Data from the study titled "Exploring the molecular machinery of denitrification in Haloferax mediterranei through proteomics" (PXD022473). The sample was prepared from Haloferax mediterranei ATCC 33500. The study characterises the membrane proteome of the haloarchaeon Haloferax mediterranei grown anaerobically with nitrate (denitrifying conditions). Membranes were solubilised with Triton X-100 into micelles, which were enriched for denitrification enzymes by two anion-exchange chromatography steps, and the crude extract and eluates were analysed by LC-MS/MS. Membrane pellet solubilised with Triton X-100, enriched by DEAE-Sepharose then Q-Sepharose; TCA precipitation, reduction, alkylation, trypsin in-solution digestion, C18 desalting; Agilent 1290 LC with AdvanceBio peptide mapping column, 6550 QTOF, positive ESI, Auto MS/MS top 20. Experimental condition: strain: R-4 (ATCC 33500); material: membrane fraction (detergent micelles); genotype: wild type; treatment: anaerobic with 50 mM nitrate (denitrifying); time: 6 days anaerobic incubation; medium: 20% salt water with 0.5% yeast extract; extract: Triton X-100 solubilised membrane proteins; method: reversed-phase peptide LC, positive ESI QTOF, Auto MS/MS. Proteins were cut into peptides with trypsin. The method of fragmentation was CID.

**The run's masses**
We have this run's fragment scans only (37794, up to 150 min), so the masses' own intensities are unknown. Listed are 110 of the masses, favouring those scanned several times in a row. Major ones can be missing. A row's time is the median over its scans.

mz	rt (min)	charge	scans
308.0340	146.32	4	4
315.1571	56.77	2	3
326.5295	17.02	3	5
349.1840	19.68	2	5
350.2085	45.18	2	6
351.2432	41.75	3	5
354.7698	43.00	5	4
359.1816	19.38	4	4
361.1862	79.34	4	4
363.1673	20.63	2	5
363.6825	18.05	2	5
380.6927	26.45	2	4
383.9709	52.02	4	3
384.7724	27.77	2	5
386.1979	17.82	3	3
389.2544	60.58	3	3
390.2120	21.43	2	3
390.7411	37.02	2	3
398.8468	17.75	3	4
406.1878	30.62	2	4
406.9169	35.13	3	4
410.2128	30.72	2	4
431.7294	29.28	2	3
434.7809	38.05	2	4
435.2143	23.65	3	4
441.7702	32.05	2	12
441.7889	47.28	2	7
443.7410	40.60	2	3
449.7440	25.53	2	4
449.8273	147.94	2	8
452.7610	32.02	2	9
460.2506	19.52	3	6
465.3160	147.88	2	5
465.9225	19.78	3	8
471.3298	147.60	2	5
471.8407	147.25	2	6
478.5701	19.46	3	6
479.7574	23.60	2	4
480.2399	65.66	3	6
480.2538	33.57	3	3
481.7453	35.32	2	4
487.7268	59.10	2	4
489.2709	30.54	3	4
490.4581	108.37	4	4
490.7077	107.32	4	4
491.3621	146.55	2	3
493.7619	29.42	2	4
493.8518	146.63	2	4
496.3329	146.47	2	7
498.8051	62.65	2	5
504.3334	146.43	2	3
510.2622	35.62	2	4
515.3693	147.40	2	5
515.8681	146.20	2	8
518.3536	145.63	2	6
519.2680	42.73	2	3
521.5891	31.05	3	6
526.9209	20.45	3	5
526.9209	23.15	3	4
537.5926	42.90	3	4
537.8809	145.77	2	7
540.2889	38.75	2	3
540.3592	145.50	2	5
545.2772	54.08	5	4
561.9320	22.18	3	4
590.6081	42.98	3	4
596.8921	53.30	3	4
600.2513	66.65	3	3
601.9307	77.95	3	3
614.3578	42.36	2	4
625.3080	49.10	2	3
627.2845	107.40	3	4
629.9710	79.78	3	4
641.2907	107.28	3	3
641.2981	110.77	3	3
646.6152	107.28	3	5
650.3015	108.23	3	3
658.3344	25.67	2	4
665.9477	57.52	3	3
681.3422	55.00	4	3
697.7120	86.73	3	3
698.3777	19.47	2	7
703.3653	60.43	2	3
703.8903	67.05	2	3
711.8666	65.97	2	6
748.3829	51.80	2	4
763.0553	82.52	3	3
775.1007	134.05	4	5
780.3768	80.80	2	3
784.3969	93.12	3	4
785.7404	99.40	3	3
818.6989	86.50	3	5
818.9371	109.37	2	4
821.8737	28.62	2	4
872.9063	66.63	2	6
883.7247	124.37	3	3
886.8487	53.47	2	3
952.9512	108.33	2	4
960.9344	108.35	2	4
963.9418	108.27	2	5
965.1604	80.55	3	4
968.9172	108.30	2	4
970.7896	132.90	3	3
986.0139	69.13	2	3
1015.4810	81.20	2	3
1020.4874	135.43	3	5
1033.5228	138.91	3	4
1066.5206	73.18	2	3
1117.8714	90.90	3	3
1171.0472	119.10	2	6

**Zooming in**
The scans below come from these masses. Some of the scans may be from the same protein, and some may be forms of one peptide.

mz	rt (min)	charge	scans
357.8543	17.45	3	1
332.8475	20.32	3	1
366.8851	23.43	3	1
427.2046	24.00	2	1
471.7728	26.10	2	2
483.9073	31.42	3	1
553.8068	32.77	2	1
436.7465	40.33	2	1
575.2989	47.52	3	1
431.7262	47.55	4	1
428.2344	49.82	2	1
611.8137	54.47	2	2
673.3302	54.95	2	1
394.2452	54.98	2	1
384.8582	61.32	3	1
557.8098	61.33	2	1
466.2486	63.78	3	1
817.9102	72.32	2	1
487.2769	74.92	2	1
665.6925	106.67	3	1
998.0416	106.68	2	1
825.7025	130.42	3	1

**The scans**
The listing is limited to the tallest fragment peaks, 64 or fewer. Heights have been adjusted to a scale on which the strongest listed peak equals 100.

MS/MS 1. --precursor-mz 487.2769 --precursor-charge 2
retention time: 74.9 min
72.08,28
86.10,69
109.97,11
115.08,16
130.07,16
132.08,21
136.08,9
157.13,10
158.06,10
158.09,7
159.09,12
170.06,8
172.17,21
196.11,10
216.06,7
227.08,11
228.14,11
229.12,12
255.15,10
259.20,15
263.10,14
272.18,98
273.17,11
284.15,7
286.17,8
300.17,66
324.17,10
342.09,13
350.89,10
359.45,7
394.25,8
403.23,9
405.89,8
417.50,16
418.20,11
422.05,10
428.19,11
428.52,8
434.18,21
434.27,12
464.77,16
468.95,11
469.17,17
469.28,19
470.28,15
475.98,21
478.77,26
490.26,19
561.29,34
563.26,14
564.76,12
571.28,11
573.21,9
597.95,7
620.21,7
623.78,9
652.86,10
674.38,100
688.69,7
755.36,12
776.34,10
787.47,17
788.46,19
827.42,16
Peak labels:
- y3, 403.23
- y4, 490.26
- y5, 561.29
- y6, 674.38
- y7, 787.47
- b2, 300.17
- y1-NH3, 158.09
- a2, 272.18
- precursor-NH3 2+, 478.77
- int(LD), 229.12
- imm L/I, 86.10
- imm W, 159.09
Call: WLLASLDR
Estimated probability: 0.99
Protein: Valine--tRNA ligase (valS, I3R8P2)

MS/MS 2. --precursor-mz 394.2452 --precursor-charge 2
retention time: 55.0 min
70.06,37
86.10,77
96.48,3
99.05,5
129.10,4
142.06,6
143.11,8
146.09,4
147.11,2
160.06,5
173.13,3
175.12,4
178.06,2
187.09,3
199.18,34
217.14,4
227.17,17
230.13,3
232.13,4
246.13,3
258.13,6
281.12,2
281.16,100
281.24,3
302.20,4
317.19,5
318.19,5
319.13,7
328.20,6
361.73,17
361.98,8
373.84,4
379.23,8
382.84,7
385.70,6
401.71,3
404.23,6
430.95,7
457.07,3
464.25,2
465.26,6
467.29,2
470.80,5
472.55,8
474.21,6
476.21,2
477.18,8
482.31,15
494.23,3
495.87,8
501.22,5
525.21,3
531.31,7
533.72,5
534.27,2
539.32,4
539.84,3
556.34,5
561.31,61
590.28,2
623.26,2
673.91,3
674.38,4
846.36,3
Peak labels: -
Call: not identified

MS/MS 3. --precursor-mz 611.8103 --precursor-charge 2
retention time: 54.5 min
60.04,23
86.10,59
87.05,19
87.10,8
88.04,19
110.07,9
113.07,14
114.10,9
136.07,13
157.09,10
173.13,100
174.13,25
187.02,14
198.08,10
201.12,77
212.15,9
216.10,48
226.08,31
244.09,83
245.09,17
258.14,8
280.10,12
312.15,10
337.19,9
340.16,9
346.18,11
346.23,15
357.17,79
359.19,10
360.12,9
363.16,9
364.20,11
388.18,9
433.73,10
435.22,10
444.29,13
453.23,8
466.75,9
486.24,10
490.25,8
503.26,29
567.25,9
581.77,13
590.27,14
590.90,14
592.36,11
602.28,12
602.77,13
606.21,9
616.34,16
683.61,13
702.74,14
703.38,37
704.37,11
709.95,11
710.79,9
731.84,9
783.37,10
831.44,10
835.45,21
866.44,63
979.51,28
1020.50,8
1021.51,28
Peak labels:
- y4, 503.26
- y5, 616.34
- y6, 703.38
- y7, 866.44
- y7 2+, 433.73
- y8, 979.51
- b2, 244.09
- b3, 357.17
- b2-H2O, 226.08
- a1, 87.05
- a2, 216.10
- imm S, 60.04
- imm L/I, 86.10
- imm D, 88.04
- imm L/I isotope, 87.10
Call: NEIYSLVNDR
Estimated probability: 0.99
Protein: Methionine aminopeptidase (map, I3R7T6)

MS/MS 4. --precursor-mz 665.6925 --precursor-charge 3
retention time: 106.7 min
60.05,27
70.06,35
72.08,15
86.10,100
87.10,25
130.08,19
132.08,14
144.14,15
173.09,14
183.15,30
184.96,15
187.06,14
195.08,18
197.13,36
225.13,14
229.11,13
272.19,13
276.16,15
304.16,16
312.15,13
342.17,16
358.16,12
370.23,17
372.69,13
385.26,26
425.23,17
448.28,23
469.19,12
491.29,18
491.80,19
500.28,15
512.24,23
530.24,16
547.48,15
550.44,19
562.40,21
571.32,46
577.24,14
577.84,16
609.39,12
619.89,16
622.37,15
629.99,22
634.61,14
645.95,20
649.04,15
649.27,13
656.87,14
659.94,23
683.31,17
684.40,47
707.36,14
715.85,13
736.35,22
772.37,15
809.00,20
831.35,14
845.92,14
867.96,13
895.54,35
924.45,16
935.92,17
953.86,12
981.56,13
Peak labels:
- y3, 385.26
- y4, 500.28
- y5, 571.32
- y6, 684.40
- y9, 981.56
- y9 2+, 491.29
- b3, 358.16
- b7, 772.37
- y16-H2O 2+, 867.96
- b2-H2O, 225.13
- imm P, 70.06
- imm L/I, 86.10
Call: EIDIETALESPIIADPLR
Estimated probability: 0.90
Protein: 3-ketoacyl-CoA thiolase (bktBa, I3RA72)

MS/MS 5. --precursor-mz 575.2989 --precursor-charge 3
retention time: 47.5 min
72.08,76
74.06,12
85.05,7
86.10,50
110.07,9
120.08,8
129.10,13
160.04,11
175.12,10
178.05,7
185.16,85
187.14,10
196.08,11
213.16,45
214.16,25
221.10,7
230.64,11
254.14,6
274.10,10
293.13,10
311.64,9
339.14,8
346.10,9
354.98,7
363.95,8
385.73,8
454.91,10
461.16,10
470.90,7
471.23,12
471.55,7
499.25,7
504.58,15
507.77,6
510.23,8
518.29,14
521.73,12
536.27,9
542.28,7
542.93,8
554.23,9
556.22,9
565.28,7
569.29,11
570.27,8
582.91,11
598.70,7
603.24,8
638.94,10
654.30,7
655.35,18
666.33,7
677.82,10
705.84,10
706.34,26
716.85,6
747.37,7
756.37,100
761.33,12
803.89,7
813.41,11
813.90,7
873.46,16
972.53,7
Peak labels:
- y1, 175.12
- y4, 518.29
- y5, 655.35
- y7, 873.46
- y8, 972.53
- y12 2+, 705.84
- y12 3+, 470.90
- y13 2+, 756.37
- y13 3+, 504.58
- b2, 213.16
- y13-H2O 2+, 747.37
- y14-H2O 2+, 803.89
- a2, 185.16
- precursor-H2O 3+, 569.29
- int(TGD), 274.10
- imm V, 72.08
- imm T, 74.06
- imm L/I, 86.10
- imm F, 120.08
- y12 3+ isotope, 471.23
Call: VLTGDEHVAFHEITR
Estimated probability: 0.99
Protein: DUF7998 domain-containing protein (HFX_2182, I3R6L1)

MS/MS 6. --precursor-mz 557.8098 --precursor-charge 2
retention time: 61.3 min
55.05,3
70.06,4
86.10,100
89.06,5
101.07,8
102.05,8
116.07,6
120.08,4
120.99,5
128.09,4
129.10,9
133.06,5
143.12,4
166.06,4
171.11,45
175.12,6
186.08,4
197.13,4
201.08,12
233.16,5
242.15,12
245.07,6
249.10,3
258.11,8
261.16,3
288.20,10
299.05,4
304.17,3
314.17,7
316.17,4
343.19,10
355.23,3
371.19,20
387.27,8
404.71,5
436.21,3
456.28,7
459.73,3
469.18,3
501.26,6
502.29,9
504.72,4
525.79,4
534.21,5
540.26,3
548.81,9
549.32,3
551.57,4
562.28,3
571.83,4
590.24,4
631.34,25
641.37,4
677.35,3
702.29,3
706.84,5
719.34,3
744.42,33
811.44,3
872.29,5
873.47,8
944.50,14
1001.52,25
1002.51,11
Peak labels:
- y1, 175.12
- y2, 288.20
- y3, 387.27
- y4, 502.29
- y5, 631.34
- y5 2+, 316.17
- y6, 744.42
- y7, 873.47
- y8, 944.50
- y9, 1001.52
- y9 2+, 501.26
- b2, 171.11
- b3, 242.15
- b4, 371.19
- a2, 143.12
- precursor-H2O 2+, 548.81
- int(AE), 201.08
- int(ED), 245.07
- imm L/I, 86.10
- imm E, 102.05
Call: IGAEIEDVIR
Estimated probability: 0.99
Protein: Methionine aminopeptidase (map, I3R7T6)

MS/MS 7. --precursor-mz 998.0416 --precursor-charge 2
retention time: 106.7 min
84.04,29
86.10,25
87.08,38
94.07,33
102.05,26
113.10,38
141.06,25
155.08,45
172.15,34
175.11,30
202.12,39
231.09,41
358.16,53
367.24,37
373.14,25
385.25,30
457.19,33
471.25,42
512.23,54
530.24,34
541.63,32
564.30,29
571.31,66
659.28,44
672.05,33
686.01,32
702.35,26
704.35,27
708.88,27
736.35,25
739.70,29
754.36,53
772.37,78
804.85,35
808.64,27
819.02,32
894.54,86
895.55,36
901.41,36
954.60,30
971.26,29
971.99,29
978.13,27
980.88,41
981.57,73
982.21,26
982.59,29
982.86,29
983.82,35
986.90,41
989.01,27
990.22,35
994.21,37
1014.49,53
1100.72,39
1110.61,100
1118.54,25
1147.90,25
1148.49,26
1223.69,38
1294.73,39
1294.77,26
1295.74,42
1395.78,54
The same neutral mass as scan 4, at another charge and at about the same time. Shared peaks include that scan's b3, b7, y3, y5 and y9.
Peak labels:
- y3, 385.25
- y5, 571.31
- y8, 894.54
- y9, 981.57
- y10, 1110.61
- y11, 1223.69
- y12, 1294.73
- y13, 1395.78
- b3, 358.16
- b4, 471.25
- b7, 772.37
- b9, 1014.49
- b7-H2O, 754.36
- a1, 102.05
- precursor-H2O 2+, 989.01
- imm L/I, 86.10
- y12 isotope, 1295.74
Call: EIDIETALESPIIADPLR
Estimated probability: 0.99
Protein: 3-ketoacyl-CoA thiolase (bktBa, I3RA72)

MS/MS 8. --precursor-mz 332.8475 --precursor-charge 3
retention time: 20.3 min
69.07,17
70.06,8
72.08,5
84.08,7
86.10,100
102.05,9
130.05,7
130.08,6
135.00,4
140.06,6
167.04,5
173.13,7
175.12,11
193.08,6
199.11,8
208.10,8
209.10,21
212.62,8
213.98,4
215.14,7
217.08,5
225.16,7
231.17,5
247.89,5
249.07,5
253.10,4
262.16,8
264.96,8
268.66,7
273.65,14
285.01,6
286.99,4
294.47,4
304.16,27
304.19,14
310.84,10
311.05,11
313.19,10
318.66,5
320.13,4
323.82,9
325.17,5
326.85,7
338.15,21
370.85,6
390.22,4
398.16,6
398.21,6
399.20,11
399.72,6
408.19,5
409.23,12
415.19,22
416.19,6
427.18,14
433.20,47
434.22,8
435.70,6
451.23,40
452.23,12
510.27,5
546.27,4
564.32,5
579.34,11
Peak labels:
- y1, 175.12
- y2, 304.16
- y3, 433.20
- y4 2+, 273.65
- b2, 209.10
- b3, 338.15
- b4, 451.23
- b5, 564.32
- y3-H2O, 415.19
- y3-H2O 2+, 208.10
- b3-H2O, 320.13
- imm L/I, 86.10
Call: AHELIEER
Estimated probability: 0.90
Protein: Alcohol dehydrogenase (yfmJ1, I3R7Y3)

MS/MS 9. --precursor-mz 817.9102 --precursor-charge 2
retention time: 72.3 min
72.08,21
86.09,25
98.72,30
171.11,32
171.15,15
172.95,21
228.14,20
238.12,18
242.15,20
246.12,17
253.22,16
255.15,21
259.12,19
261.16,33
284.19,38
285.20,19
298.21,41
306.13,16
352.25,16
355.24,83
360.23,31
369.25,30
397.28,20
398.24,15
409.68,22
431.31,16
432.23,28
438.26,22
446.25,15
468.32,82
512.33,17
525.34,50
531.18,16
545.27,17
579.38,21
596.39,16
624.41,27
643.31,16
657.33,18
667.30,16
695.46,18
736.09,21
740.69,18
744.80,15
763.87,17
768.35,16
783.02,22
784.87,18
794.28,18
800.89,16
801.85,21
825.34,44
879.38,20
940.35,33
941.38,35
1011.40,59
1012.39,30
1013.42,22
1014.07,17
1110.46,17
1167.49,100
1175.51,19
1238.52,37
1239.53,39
Peak labels:
- y7, 825.34
- y8, 940.35
- y9, 1011.40
- y10, 1110.46
- y11, 1167.49
- y12, 1238.52
- b2, 171.11
- b3, 284.19
- b4, 397.28
- b5, 468.32
- b6, 525.34
- b7, 624.41
- b8, 695.46
- y13-H2O 2+, 667.30
- int(AGV), 228.14
- int(LAG), 242.15
- int(ALL), 298.21
- int(ALLA), 369.25
- imm V, 72.08
- imm L/I, 86.09
- y12 isotope, 1239.53
Call: VALLAGVADGDDEFSR
Estimated probability: 0.99
Protein: Alcohol dehydrogenase (yfmJ1, I3R7Y3)

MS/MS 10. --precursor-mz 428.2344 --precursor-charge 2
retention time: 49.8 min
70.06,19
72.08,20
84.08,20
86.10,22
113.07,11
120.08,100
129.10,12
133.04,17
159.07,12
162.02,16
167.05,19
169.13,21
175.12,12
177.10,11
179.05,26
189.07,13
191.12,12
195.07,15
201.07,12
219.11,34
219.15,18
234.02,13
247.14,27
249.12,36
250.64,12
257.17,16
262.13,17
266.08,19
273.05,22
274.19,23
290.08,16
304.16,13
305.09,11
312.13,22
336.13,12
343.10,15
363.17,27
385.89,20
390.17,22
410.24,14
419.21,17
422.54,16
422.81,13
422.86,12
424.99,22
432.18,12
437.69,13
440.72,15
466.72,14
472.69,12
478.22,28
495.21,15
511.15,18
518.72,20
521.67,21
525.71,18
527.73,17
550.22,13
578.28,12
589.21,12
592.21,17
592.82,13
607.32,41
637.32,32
Peak labels:
- y1, 175.12
- y2, 274.19
- imm V, 72.08
- imm L/I, 86.10
Call: [Gln->pyro-Glu]-QLLDEVR
Estimated probability: 0.85
Protein: Methionine aminopeptidase (map, I3R7T6)

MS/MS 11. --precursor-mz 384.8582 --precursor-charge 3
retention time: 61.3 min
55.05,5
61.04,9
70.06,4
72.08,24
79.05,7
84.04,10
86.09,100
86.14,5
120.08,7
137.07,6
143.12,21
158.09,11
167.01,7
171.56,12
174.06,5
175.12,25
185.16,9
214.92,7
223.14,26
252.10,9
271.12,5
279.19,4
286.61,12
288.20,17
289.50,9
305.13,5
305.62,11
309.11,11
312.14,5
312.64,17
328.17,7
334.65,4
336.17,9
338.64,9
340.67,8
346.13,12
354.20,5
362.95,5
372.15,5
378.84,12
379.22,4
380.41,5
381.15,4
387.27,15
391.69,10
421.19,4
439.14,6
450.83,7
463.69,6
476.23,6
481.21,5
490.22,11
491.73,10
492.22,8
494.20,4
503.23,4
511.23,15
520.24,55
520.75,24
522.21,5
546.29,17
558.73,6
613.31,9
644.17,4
Relative to scan 6, this peptide measures about 37.95 Da heavier. Recurring here: scan 6's y1, y2 and y3. Moved by the same mass, divided by the ion's charge: scan 6's y9 2+ to 520.24.
Peak labels:
- y1, 175.12
- y2, 288.20
- y3, 387.27
- y6 2+, 391.69
- y8 2+, 491.73
- y9 2+, 520.24
- b6, 613.31
- y1-NH3, 158.09
- y9-H2O 2+, 511.23
- a2, 143.12
- precursor-H2O 3+, 378.84
- imm V, 72.08
- imm L/I, 86.09
Call: IGAEIEDVIR plus a calcium ion in place of two protons (+37.947 Da), site not determined
Estimated probability: 0.90
Protein: Methionine aminopeptidase (map, I3R7T6)

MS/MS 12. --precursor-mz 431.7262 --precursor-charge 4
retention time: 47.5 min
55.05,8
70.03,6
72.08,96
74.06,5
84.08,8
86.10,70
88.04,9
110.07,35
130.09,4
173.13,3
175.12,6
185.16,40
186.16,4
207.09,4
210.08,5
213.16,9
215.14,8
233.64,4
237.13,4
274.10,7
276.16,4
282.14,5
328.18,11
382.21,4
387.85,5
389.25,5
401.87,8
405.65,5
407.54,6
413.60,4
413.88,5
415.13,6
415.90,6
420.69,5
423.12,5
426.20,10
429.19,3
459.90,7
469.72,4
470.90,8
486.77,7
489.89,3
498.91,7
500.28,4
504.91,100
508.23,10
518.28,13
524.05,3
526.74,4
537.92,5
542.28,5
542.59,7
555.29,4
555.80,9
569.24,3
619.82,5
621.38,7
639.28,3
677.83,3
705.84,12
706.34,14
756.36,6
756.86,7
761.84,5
Same neutral mass as scan 5, in a different charge state and at about the same time. The peaks in common include that scan's b2, y1, y4, y12 2+, y12 3+ and y13 2+.
Peak labels:
- y1, 175.12
- y2, 276.16
- y3, 389.25
- y4, 518.28
- y5 2+, 328.18
- y8 2+, 486.77
- y9 2+, 555.29
- y10 2+, 619.82
- y12 2+, 705.84
- y12 3+, 470.90
- y13 2+, 756.36
- y14 3+, 542.28
- b2, 213.16
- y4-H2O, 500.28
- a2, 185.16
- int(LT), 215.14
- int(HV), 237.13
- int(TGD), 274.10
- imm V, 72.08
- imm T, 74.06
- imm L/I, 86.10
- imm D, 88.04
- imm H, 110.07
- y12 2+ isotope, 706.34
- y13 2+ isotope, 756.86
Call: VLTGDEHVAFHEITR
Estimated probability: 0.99
Protein: DUF7998 domain-containing protein (HFX_2182, I3R6L1)

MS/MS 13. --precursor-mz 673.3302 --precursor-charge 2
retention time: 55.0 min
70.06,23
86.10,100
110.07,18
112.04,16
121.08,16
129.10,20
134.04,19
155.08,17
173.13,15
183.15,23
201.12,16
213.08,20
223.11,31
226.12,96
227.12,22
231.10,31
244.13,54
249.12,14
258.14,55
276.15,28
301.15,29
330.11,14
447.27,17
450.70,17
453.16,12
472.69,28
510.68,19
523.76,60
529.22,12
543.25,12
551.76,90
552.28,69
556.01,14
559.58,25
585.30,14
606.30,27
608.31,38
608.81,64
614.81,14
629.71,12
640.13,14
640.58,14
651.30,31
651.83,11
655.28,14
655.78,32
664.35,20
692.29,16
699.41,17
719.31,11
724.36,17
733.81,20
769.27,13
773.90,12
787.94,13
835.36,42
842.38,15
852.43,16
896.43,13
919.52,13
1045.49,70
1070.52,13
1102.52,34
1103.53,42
Peak labels:
- y2, 276.15
- y7, 835.36
- y9, 1045.49
- y10, 1102.52
- y10 2+, 551.76
- y11 2+, 608.31
- b2, 244.13
- b3, 301.15
- b10, 1070.52
- y2-H2O, 258.14
- y10-NH3 2+, 543.25
- b2-H2O, 226.12
- imm P, 70.06
- imm L/I, 86.10
- y10 isotope, 1103.53
Call: [Carbamyl]-SIGPLDDETVEK
Estimated probability: 0.30
Protein: Methionine aminopeptidase (map, I3R7T6), if the peptide is right

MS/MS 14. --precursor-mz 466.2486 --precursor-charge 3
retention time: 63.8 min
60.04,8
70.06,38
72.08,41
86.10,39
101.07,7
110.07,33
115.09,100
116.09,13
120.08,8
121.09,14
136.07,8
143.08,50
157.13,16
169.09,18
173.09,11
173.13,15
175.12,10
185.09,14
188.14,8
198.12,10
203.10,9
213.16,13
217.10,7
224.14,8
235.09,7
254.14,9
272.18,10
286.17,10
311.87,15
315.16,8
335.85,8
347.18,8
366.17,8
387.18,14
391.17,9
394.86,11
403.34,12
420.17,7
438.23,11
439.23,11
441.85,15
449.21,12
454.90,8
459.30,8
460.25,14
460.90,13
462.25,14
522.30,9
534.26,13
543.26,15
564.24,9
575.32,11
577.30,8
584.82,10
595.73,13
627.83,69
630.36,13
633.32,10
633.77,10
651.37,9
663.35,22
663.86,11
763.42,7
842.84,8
Peak labels:
- y1, 175.12
- y3, 462.25
- y4, 575.32
- y10 2+, 627.83
- y11 2+, 663.35
- b2, 143.08
- b5-H2O, 439.23
- a2, 115.09
- precursor-H2O 3+, 460.25
- int(SLN), 315.16
- int(HLD), 366.17
- imm L/I, 86.10
- imm H, 110.07
- a2 isotope, 116.09
Call: AASLNHLDIWTR
Estimated probability: 0.90
Protein: Alcohol dehydrogenase (yfmJ1, I3R7Y3)

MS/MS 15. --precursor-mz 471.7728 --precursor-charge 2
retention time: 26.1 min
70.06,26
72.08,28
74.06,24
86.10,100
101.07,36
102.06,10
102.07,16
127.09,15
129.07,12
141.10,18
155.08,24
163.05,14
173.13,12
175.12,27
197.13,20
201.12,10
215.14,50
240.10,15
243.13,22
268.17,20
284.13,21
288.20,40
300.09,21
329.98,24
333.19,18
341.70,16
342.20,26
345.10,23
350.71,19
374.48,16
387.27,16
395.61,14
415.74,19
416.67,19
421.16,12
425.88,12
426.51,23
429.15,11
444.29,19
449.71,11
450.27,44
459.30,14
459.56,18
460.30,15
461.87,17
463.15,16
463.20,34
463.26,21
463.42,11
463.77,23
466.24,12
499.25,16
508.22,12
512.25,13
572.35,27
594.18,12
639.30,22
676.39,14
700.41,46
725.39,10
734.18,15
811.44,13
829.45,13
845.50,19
Peak labels:
- y1, 175.12
- y2, 288.20
- y3, 387.27
- y4, 444.29
- y5, 572.35
- y6, 700.41
- y6 2+, 350.71
- y7, 829.45
- b2, 243.13
- b4, 499.25
- y7-H2O, 811.44
- a2, 215.14
- imm V, 72.08
- imm L/I, 86.10
- imm Q, 101.07
- imm E, 102.06
Call: LEQQGVLR
Estimated probability: 0.99
Protein: Methionine aminopeptidase (map, I3R7T6)

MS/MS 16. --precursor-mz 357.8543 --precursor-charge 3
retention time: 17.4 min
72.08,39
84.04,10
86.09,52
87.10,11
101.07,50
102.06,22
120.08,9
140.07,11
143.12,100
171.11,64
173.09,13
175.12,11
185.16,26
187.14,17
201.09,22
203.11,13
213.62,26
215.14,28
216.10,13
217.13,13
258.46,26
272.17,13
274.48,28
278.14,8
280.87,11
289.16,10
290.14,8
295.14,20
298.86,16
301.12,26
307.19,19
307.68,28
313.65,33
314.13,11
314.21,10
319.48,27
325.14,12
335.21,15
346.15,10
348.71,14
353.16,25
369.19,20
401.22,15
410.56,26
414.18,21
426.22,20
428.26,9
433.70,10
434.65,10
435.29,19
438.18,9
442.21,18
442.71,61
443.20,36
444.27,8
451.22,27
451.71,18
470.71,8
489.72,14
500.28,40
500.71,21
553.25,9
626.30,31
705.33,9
Peak labels:
- y1, 175.12
- y3, 289.16
- y4, 426.22
- y4 2+, 213.62
- y5 2+, 278.14
- y6, 626.30
- y6 2+, 313.65
- y7 3+, 258.46
- y8 2+, 451.22
- y8-H2O 2+, 442.21
- y8-NH3 2+, 442.71
- a2, 143.12
- imm V, 72.08
- imm Q, 101.07
- imm F, 120.08
Call: AVQFAEHGGR
Estimated probability: 0.90
Protein: Alcohol dehydrogenase (yfmJ1, I3R7Y3)

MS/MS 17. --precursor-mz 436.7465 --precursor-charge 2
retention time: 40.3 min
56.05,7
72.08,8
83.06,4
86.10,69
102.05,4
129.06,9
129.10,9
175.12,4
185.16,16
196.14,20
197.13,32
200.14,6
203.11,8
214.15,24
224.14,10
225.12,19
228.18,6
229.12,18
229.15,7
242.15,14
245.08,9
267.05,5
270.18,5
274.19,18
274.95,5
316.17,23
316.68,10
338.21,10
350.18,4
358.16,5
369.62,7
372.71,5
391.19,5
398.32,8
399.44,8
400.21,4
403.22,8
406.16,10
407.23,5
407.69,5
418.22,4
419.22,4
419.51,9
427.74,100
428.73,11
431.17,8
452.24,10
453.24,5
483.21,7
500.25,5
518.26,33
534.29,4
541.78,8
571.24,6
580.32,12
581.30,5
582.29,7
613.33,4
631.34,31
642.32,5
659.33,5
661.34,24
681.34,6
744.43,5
Peak labels:
- y1, 175.12
- y2, 274.19
- y3, 403.22
- y4, 518.26
- y5, 631.34
- y5 2+, 316.17
- y6, 744.43
- b2, 242.15
- y4-H2O, 500.25
- y5-H2O, 613.33
- b2-H2O, 224.14
- b2-NH3, 225.12
- b3-NH3, 338.21
- b4-H2O, 452.24
- b4-NH3, 453.24
- b5-H2O, 581.30
- b5-NH3, 582.29
- b6-NH3, 681.34
- a2, 214.15
- precursor-H2O 2+, 427.74
- int(LD), 229.12
- int(DE), 245.08
- imm V, 72.08
- imm L/I, 86.10
Call: QLLDEVR
Estimated probability: 0.99
Protein: Methionine aminopeptidase (map, I3R7T6)

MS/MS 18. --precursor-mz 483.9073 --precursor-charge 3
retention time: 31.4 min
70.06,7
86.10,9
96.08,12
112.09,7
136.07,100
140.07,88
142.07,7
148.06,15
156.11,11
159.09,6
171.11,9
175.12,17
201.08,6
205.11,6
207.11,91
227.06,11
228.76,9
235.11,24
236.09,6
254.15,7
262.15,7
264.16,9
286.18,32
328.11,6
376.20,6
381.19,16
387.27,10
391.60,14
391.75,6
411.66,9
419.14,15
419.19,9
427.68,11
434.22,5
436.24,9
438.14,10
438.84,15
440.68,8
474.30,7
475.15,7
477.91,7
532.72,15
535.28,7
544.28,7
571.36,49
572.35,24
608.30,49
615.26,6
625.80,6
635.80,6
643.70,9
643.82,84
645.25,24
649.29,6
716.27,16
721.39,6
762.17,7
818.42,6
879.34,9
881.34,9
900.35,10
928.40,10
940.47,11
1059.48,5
Peak labels:
- y1, 175.12
- y3, 387.27
- y4, 474.30
- y5, 571.36
- y5 2+, 286.18
- y10 2+, 608.30
- y11 2+, 643.82
- b2, 235.11
- b5, 649.29
- b7, 879.34
- y8-NH3, 940.47
- a2, 207.11
- imm P, 70.06
- imm L/I, 86.10
- imm R-NH3, 112.09
- imm Y, 136.07
Call: YAEERDDPSVLR
Estimated probability: 0.99
Protein: DUF7998 domain-containing protein (HFX_2182, I3R6L1)

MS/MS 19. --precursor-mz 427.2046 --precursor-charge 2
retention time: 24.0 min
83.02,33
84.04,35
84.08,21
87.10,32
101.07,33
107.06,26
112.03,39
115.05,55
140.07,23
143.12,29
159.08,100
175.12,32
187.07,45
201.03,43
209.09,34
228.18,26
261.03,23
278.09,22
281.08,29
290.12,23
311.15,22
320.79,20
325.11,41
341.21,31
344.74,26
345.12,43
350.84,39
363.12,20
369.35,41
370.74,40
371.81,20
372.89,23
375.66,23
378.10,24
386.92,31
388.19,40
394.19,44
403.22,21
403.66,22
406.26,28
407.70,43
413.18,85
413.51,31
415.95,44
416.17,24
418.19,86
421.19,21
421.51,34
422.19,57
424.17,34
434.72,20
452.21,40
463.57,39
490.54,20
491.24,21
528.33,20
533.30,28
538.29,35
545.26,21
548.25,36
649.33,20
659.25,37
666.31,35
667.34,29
Peak labels:
- y1, 175.12
- y4, 538.29
- y5, 667.34
- b2, 187.07
- y5-H2O, 649.33
- a2, 159.08
- precursor-H2O 2+, 418.19
- imm E-H2O, 84.04
Call: DAELSYR
Estimated probability: 0.90
Protein: ABC transporter permease (rbsC2, I3R4M2)

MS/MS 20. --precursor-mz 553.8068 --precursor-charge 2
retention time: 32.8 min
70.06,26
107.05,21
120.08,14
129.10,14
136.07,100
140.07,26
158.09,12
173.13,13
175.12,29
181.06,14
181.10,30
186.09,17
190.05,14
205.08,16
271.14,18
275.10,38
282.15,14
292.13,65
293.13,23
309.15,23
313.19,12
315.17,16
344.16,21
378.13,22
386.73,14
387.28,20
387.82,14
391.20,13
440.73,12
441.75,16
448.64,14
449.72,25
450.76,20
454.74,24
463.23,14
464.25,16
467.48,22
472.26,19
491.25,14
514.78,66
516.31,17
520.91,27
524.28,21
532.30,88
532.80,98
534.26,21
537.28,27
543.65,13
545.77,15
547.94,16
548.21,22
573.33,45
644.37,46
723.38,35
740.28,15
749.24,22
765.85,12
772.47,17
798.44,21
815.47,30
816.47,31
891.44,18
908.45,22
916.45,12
Peak labels:
- y1, 175.12
- y3, 387.28
- y4, 516.31
- y5, 573.33
- y6, 644.37
- y7, 815.47
- y8 2+, 472.26
- b2, 292.13
- b3, 463.23
- b4, 534.26
- y1-NH3, 158.09
- y7-NH3, 798.44
- b2-NH3, 275.10
- imm Y, 136.07
- y7 isotope, 816.47
Call: YQK[Carbamyl]AGEVLR
Estimated probability: 0.90
Protein: Methionine aminopeptidase (map, I3R7T6)

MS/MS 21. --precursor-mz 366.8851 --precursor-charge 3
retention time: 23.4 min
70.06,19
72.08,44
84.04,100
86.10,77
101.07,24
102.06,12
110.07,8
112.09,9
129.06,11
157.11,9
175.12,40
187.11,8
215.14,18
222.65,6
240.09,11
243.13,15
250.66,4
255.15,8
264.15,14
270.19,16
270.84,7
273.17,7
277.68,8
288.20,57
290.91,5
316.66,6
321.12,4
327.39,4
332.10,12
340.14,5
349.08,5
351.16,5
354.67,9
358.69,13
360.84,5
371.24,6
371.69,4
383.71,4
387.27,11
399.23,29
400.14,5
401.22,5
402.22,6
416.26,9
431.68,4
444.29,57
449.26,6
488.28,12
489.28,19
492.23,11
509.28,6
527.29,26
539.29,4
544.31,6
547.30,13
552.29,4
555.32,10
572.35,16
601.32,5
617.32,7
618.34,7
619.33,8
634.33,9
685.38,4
Against scan 15, the neutral mass is about 156.10 Da heavier. The peaks in common include scan 15's y1, y2, y3, y4 and y5. Moved by the same mass: that scan's b2 to 399.23 (b3 here).
Peak labels:
- y1, 175.12
- y2, 288.20
- y3, 387.27
- y4, 444.29
- y4 2+, 222.65
- y5, 572.35
- b2, 270.19
- b3, 399.23
- b4, 527.29
- b4 2+, 264.15
- y1-H2O, 157.11
- y5-NH3, 555.32
- b4-H2O, 509.28
- b4-H2O 2+, 255.15
- a3, 371.24
- int(LE-CO), 215.14
- int(LE), 243.13
- imm V, 72.08
- imm E-H2O, 84.04
- imm L/I, 86.10
- imm Q, 101.07
- imm R-NH3, 112.09
Call: RLEQQGVLR
Estimated probability: 0.99
Protein: Methionine aminopeptidase (map, I3R7T6)

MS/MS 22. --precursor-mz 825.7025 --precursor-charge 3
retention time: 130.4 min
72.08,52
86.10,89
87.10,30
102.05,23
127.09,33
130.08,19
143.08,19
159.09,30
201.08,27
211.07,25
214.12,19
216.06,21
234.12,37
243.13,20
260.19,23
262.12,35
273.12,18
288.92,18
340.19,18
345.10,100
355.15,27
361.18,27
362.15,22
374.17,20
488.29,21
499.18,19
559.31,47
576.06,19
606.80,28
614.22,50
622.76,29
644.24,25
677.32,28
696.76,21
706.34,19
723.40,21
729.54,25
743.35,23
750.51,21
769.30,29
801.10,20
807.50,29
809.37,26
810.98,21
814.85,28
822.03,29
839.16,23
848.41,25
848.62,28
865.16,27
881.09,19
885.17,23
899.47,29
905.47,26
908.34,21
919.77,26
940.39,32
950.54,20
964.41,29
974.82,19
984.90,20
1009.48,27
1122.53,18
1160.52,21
Peak labels: -
Call: unidentified

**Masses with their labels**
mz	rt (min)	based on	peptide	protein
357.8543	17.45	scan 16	AVQFAEHGGR	yfmJ1
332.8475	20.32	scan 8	AHELIEER	yfmJ1
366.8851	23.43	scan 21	RLEQQGVLR	map
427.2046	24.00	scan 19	DAELSYR	rbsC2
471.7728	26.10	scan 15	LEQQGVLR	map
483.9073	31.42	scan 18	YAEERDDPSVLR	DUF7998 domain-containing protein (I3R6L1)
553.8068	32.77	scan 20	YQK[Carbamyl]AGEVLR	map
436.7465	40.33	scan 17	QLLDEVR	map
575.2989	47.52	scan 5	VLTGDEHVAFHEITR	DUF7998 domain-containing protein (I3R6L1)
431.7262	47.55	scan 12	VLTGDEHVAFHEITR	DUF7998 domain-containing protein (I3R6L1)
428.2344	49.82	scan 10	[Gln->pyro-Glu]-QLLDEVR	map
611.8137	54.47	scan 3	NEIYSLVNDR	map
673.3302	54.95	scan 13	[Carbamyl]-SIGPLDDETVEK (only a guess)	map, if the peptide is right
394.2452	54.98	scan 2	unlabelled	-
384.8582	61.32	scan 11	IGAEIEDVIR with a calcium ion in place of two protons (+37.947 Da) (unlocalised)	map
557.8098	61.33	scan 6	IGAEIEDVIR	map
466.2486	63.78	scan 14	AASLNHLDIWTR	yfmJ1
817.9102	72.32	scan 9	VALLAGVADGDDEFSR	yfmJ1
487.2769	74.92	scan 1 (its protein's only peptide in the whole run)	WLLASLDR	valS (rests on one peptide)
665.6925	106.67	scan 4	EIDIETALESPIIADPLR	bktBa
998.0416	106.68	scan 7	EIDIETALESPIIADPLR	bktBa
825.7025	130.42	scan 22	unlabelled	-

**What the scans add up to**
- Scans 3, 6, 10, 11, 15, 17, 20 and 21: 6 peptides of Methionine aminopeptidase (map, I3R7T6). These scans cover residues 14-22, 137-146, 208-217, 226-232 and 256-264 of its 296 residues. Scan 13 may belong here too.
- Scans 5, 12 and 18: 2 peptides of DUF7998 domain-containing protein (HFX_2182, I3R6L1). These scans cover residues 40-54 and 87-98 of its 205 residues.
- Scans 8, 9, 14 and 16: 4 peptides of Alcohol dehydrogenase (yfmJ1, I3R7Y3). These scans cover residues 3-12, 36-47, 85-100 and 325-332 of its 346 residues.